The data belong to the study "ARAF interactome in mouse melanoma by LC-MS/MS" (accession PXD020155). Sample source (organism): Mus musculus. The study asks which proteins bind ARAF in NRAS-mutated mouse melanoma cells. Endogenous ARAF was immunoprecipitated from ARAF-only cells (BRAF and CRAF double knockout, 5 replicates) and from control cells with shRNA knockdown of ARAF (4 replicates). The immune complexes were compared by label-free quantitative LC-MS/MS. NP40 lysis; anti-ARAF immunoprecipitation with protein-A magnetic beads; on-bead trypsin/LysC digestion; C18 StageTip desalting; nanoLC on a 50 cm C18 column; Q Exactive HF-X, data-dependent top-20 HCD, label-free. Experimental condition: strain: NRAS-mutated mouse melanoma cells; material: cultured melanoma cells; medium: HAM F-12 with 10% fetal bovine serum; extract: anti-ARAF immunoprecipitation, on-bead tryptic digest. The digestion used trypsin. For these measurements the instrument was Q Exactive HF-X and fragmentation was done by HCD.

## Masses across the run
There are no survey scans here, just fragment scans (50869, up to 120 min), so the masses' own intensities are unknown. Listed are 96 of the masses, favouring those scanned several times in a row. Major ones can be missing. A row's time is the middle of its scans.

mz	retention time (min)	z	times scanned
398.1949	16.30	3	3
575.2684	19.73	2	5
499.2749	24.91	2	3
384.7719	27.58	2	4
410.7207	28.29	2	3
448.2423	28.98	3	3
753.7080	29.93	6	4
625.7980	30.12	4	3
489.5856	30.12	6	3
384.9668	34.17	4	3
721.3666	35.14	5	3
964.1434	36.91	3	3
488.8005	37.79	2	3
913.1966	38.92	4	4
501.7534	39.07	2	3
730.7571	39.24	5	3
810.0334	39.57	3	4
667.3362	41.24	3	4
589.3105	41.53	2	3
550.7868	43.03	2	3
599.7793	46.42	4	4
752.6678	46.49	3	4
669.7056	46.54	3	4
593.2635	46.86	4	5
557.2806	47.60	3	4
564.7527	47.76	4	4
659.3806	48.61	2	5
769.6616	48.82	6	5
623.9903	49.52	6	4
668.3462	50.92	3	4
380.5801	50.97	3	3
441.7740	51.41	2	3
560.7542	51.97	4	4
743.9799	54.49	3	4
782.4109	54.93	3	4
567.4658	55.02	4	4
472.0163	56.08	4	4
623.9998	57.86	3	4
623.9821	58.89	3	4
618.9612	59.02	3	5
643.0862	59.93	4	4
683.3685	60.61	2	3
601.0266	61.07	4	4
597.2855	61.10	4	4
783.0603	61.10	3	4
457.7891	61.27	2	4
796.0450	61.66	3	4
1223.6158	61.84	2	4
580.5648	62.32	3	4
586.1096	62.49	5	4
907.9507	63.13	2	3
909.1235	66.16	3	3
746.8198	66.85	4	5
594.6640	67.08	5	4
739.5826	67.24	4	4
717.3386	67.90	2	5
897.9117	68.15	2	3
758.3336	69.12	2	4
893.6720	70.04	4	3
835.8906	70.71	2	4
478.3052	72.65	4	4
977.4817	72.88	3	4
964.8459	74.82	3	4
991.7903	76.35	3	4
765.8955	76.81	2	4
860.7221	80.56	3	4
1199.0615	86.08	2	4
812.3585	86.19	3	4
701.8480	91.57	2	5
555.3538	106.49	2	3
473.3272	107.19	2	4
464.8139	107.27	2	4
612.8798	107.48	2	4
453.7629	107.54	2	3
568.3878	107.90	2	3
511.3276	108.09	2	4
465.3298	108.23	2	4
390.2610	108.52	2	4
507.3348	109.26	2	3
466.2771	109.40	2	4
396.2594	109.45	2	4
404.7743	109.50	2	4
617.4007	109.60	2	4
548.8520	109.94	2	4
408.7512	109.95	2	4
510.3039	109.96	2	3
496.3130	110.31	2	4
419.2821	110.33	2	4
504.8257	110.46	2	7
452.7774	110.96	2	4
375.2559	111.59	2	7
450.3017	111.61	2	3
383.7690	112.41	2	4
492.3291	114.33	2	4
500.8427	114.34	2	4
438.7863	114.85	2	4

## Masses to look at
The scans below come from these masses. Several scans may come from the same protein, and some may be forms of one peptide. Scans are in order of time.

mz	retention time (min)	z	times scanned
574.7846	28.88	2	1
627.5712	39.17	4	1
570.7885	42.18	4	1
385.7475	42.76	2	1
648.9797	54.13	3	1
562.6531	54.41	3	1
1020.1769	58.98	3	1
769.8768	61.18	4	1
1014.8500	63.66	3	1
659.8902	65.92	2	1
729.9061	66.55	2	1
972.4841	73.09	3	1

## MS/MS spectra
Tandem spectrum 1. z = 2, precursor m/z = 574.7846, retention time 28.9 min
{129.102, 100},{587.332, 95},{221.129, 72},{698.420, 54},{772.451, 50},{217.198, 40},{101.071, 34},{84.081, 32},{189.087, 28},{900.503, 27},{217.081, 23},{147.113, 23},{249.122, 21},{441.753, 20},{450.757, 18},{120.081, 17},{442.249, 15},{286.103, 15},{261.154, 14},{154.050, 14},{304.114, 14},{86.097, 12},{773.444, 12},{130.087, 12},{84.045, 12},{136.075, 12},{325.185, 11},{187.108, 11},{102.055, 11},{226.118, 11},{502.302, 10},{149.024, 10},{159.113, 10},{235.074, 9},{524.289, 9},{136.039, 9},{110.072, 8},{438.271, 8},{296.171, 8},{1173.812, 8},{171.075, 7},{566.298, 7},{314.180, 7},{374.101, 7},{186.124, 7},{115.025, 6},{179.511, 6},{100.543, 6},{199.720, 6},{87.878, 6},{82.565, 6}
Peptide call: SESM(ox)PVQLNK (firm)
From: TBC1 domain family member 5 (Tbc1d5, Q80XQ2)
Interpreted peaks: 84.045 (imm E-18); 84.081 (imm K-17); 86.097 (imm L/I); 101.071 (imm Q); 102.055 (imm E); 129.102 (y1-18); 130.087 (y1-17); 147.113 (y1); 189.087 (a2); 217.081 (b2); 261.154 (y2); 286.103 (b3-18); 304.114 (b3); 325.185 (int PVQ); 438.271 (int PVQL); 502.302 (y4); 698.420 (y6)

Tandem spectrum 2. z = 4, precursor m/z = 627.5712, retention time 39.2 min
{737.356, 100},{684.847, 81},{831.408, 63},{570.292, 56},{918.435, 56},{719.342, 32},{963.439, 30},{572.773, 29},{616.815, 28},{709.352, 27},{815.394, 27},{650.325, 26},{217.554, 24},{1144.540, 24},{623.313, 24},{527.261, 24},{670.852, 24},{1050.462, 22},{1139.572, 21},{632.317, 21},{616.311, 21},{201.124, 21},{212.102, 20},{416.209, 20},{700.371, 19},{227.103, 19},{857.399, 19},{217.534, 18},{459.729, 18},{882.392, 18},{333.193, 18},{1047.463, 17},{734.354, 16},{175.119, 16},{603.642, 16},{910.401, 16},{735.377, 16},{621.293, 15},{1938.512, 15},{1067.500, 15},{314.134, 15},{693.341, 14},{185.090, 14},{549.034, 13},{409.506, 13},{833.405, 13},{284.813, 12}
Peptide call: RNPRPATYQFHPNLDYYKAR (good)
From: TBC1 domain family member 5 (Tbc1d5, Q80XQ2)
Interpreted peaks: 175.119 (y1); 527.261 (b13^3); 570.292 (y9^2); 616.311 (b10^2); 616.815 (b10^2 iso1); 623.313 (precursor-17^4); 684.847 (b11^2); 700.371 (y5); 815.394 (y6); 1067.500 (b17^2); 1139.572 (y9)
Likely also present: RTGFSTSPESPYTHWK, 3+, precursor 627.64. Ions: 734.354 (y5); 831.408 (y6); 918.435 (y7); 963.439 (b9)

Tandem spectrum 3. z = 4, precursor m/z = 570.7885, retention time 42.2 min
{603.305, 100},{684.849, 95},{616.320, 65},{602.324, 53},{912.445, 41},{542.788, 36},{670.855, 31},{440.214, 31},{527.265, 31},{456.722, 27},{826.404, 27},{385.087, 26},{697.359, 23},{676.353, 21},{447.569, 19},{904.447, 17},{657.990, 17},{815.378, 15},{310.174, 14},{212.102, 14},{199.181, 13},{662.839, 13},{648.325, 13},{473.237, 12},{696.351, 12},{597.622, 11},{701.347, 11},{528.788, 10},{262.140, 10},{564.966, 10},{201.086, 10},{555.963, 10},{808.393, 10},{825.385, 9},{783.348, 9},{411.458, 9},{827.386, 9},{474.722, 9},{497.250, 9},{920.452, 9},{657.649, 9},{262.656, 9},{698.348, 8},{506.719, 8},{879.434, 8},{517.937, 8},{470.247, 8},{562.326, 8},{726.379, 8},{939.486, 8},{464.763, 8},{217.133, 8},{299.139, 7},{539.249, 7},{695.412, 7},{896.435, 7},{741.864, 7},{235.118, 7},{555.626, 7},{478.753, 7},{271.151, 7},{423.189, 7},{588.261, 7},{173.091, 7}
Compared with scan 2, the neutral mass is about 227.13 Da lighter. The peaks in common include that scan's b10^2, b11^2 and b13^3. Moved by the same mass, divided by the ion's charge: scan 2's y5 to 473.237 (y3 here), y6 to 588.261 (y4 here), y9 to 912.445 (y7 here), y9^2 to 456.722 (y7^2 here).
Peptide call: RNPRPATYQFHPNLDYYK (firm)
From: TBC1 domain family member 5 (Tbc1d5, Q80XQ2)
Interpreted peaks: 173.091 (int AT); 212.102 (int NP); 235.118 (int HP); 262.656 (b4^2); 271.151 (b2); 310.174 (y2); 440.214 (int PNLD); 456.722 (y7^2); 470.247 (b8-17^2); 473.237 (y3); 478.753 (b8^2); 527.265 (b13^3); 542.788 (b9^2); 564.966 (b14^3); 588.261 (y4); 603.305 (b15^3); 616.320 (b10^2); 657.649 (b16^3); 657.990 (b16^3 iso1); 684.849 (b11^2); 701.347 (y5); 815.378 (y6); 904.447 (b15^2); 912.445 (y7); 939.486 (b8-17)

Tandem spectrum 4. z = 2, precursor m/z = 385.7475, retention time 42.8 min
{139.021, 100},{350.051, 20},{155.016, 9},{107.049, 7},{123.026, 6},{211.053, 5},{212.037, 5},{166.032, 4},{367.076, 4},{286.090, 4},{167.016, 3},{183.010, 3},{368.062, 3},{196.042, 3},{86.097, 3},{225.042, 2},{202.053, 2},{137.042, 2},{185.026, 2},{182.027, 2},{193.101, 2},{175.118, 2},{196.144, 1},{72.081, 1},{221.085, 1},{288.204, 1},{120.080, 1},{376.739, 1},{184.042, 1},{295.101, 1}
Peptide call: no confident match

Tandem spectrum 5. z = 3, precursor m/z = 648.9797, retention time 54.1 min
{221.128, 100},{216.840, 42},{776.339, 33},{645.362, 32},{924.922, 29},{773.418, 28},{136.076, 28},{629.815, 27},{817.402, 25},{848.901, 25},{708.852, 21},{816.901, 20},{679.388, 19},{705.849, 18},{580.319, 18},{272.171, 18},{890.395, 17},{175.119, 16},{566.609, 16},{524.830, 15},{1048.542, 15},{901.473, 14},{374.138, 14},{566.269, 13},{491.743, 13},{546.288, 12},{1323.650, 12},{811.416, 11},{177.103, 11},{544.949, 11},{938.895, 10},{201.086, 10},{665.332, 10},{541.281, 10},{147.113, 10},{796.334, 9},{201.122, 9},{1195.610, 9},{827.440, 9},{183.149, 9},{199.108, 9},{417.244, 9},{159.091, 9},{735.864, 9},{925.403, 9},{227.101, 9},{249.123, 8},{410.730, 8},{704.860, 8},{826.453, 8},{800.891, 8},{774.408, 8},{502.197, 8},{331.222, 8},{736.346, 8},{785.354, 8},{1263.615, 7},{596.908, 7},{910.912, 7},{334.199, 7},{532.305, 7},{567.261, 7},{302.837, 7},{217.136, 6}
Peptide call: TFPEM(ox)QFFQQENVRK (firm)
From: TBC1 domain family member 5 (Tbc1d5, Q80XQ2)
Interpreted peaks: 147.113 (y1); 221.128 (a2); 249.123 (b2); 566.269 (y13^3); 645.362 (y5); 735.864 (y11^2); 773.418 (y6); 816.901 (y13-64^2); 817.402 (y13-64^2 iso1); 848.901 (y13^2); 901.473 (y7); 1048.542 (y8); 1195.610 (y9)

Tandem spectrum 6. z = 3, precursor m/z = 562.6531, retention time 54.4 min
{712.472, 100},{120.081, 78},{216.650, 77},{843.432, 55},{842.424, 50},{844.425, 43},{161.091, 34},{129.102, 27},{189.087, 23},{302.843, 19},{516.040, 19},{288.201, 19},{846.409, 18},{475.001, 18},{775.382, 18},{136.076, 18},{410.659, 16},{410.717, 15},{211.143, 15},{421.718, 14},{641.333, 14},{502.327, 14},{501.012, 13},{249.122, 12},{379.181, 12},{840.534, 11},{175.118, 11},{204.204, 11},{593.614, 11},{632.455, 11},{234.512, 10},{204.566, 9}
Peptide call: ARGAFSGQAQPLLTLR (good)
From: TBC1 domain family member 5 (Tbc1d5, Q80XQ2)
Interpreted peaks: 120.081 (imm F); 175.118 (y1); 288.201 (y2); 502.327 (y4); 712.472 (y6); 775.382 (b8); 840.534 (y7); 846.409 (b9)

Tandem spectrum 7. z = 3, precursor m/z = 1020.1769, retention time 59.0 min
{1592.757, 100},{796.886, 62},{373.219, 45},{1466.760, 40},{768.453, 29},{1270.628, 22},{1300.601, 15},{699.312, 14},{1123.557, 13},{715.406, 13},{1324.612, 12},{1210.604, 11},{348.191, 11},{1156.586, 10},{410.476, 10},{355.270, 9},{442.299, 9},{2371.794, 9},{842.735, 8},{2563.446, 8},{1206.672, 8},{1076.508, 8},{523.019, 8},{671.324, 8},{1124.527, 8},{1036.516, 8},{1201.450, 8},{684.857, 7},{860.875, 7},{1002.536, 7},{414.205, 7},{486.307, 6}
Peptide call: KLISPASAPGSM(ox)GGPVPGNNSSSSFSAAIPTR (good)
From: TBC1 domain family member 5 (Tbc1d5, Q80XQ2)
Interpreted peaks: 355.270 (b3); 373.219 (y3); 442.299 (b4); 486.307 (y4); 715.406 (y7); 768.453 (b8); 796.886 (y16^2); 1036.516 (y10); 1123.557 (y11); 1156.586 (b12); 1210.604 (y12); 1270.628 (b14); 1300.601 (y28-17^2); 1466.760 (b16); 1592.757 (y16)

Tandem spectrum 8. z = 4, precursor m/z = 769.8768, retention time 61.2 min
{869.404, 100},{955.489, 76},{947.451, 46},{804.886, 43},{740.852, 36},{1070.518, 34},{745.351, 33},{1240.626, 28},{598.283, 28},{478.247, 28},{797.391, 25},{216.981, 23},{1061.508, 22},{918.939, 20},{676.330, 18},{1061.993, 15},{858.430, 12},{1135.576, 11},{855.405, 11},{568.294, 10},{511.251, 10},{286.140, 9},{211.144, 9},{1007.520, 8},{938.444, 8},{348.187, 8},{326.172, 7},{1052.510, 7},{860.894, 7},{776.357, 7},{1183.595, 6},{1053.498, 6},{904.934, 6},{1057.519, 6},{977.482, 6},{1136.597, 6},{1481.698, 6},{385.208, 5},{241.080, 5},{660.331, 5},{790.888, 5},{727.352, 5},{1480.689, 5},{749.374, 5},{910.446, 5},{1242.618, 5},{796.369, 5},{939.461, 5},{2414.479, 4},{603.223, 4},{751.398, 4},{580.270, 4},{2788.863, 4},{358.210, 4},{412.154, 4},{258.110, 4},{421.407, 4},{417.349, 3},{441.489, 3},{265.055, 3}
Peptide call: SVSETRHPLQSEEQEVGIDPLFSYSNK (firm)
From: TBC1 domain family member 5 (Tbc1d5, Q80XQ2)
Interpreted peaks: 211.144 (int PL); 258.110 (int EQ); 286.140 (int EVG); 326.172 (int IDP); 348.187 (y3); 358.210 (int PLF); 385.208 (int VGID); 478.247 (y8^2); 511.251 (y4); 568.294 (b10^2); 580.270 (y5-18); 598.283 (y5); 660.331 (b6); 676.330 (b12^2); 727.352 (y6-18); 740.852 (b13^2); 745.351 (y6); 796.369 (b14-17^2); 797.391 (b7); 804.886 (b14^2); 858.430 (y7); 860.894 (b15-17^2); 869.404 (b15^2); 910.446 (b24^3); 918.939 (b16^2); 939.461 (b25^3); 947.451 (b17^2); 955.489 (y8); 1007.520 (b9); 1052.510 (y9-18); 1053.498 (y9-17); 1061.508 (b19^2); 1070.518 (y9); 1135.576 (b10); 1183.595 (y10); 1240.626 (y11); 1480.689 (b13); 1481.698 (b13 iso1)

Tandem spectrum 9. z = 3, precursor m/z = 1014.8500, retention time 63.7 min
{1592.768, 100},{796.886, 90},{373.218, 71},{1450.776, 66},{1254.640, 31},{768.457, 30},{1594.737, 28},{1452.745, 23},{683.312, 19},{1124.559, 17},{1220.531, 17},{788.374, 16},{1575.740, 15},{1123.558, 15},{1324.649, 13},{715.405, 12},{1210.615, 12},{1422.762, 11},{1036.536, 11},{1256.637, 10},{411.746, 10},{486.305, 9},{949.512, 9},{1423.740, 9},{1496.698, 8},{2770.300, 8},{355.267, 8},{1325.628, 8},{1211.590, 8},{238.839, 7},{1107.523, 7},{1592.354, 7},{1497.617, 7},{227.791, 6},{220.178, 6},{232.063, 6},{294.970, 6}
Compared with scan 7, this peptide measures about 15.98 Da lighter. Shared peaks include scan 7's y3, y4, y7, y10, y11, y12, y16 and y16^2. Shifted by that mass: scan 7's b14 to 1254.640, b16 to 1450.776.
Peptide call: KLISPASAPGSMGGPVPGNNSSSSFSAAIPTR (good)
From: TBC1 domain family member 5 (Tbc1d5, Q80XQ2)
Interpreted peaks: 355.267 (b3); 373.218 (y3); 486.305 (y4); 715.405 (y7); 768.457 (b8); 788.374 (y16-17^2); 796.886 (y16^2); 949.512 (y9); 1036.536 (y10); 1123.558 (y11); 1124.559 (y11 iso1); 1210.615 (y12); 1254.640 (b14); 1324.649 (y13); 1450.776 (b16); 1575.740 (y16-17); 1592.768 (y16)

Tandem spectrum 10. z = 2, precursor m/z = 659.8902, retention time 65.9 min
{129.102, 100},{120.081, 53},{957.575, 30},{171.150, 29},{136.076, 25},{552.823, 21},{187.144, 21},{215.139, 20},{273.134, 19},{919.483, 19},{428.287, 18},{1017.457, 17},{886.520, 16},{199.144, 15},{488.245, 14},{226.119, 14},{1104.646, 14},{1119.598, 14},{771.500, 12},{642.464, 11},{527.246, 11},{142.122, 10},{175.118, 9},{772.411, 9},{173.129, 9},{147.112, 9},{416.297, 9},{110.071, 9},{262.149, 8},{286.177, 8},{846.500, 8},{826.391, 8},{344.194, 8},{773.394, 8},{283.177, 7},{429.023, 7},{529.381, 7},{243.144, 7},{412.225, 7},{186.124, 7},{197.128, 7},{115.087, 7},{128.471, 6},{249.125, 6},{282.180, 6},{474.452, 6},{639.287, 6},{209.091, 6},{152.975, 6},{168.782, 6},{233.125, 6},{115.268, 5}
Peptide call: LTFADELILRK (firm)
From: Isoform 2 of Uncharacterized protein KIAA1958 homolog (Q8C4P0-2)
Interpreted peaks: 120.081 (imm F); 129.102 (y1-18); 147.112 (y1); 187.144 (a2); 197.128 (b2-18); 215.139 (b2); 344.194 (b3-18); 416.297 (y3); 529.381 (y4); 552.823 (y9^2); 642.464 (y5); 771.500 (y6); 957.575 (y8); 1104.646 (y9)

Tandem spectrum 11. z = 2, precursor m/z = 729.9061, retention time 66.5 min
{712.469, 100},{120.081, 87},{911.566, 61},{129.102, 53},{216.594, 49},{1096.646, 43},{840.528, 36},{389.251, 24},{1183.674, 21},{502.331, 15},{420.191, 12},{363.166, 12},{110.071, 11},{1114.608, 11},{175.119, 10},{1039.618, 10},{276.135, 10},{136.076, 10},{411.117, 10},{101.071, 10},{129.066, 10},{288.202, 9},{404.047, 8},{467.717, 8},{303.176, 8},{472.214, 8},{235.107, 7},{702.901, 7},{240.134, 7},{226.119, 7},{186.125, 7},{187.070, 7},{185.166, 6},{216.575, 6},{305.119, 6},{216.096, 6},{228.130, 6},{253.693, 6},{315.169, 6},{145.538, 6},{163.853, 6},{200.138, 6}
Compared with scan 6, this peptide measures about 227.14 Da lighter. Shared peaks include scan 6's y1, y2, y4, y6 and y7.
Peptide call: GAFSGQAQPLLTLR (firm)
From: TBC1 domain family member 5 (Tbc1d5, Q80XQ2)
Interpreted peaks: 101.071 (a2); 120.081 (imm F); 129.066 (b2); 175.119 (y1); 226.119 (int QP); 235.107 (int FS); 276.135 (b3); 288.202 (y2); 363.166 (b4); 389.251 (y3); 420.191 (b5); 502.331 (y4); 712.469 (y6); 840.528 (y7); 911.566 (y8); 1039.618 (y9); 1096.646 (y10); 1183.674 (y11)

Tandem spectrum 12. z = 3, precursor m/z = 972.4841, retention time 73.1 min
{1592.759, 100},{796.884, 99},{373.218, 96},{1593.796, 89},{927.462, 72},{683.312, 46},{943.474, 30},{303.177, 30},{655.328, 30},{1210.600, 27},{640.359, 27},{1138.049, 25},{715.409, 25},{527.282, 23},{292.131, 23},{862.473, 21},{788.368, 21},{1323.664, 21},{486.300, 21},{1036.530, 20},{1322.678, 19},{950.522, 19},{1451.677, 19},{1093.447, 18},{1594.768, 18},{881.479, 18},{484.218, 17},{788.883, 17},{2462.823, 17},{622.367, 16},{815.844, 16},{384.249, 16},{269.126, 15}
Peptide call: LISPASAPGSMGGPVPGNNSSSSFSAAIPTR at M+1 (good)
From: TBC1 domain family member 5 (Tbc1d5, Q80XQ2)
Interpreted peaks: 373.218 (y3); 486.300 (y4); 640.359 (b7); 715.409 (y7); 788.368 (y16-17^2); 796.884 (y16^2); 862.473 (y8); 881.479 (b10); 1036.530 (y10); 1138.049 (y24^2); 1210.600 (y12); 1322.678 (b15); 1592.759 (y16)

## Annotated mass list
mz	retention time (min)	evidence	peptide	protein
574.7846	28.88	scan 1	SESM(ox)PVQLNK	Tbc1d5
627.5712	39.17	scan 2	RNPRPATYQFHPNLDYYKAR	Tbc1d5
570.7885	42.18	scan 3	RNPRPATYQFHPNLDYYK	Tbc1d5
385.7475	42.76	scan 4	not assigned	-
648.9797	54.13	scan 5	TFPEM(ox)QFFQQENVRK	Tbc1d5
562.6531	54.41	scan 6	ARGAFSGQAQPLLTLR	Tbc1d5
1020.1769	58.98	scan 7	KLISPASAPGSM(ox)GGPVPGNNSSSSFSAAIPTR	Tbc1d5
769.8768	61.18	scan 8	SVSETRHPLQSEEQEVGIDPLFSYSNK	Tbc1d5
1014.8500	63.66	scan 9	KLISPASAPGSMGGPVPGNNSSSSFSAAIPTR	Tbc1d5
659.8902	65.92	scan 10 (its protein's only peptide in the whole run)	LTFADELILRK	Isoform 2 of Uncharacterized protein KIAA1958 homolog (Q8C4P0-2) (rests on one peptide)
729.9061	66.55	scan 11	GAFSGQAQPLLTLR	Tbc1d5
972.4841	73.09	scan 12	LISPASAPGSMGGPVPGNNSSSSFSAAIPTR at M+1	Tbc1d5

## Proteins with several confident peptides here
- Scans 1, 2, 3, 5, 6, 7, 8, 9, 11 and 12: 9 peptides of TBC1 domain family member 5 (Tbc1d5, Q80XQ2). These scans cover residues 4-30, 170-184, 416-435, 467-498, 544-553 and 745-760 of its 815 residues.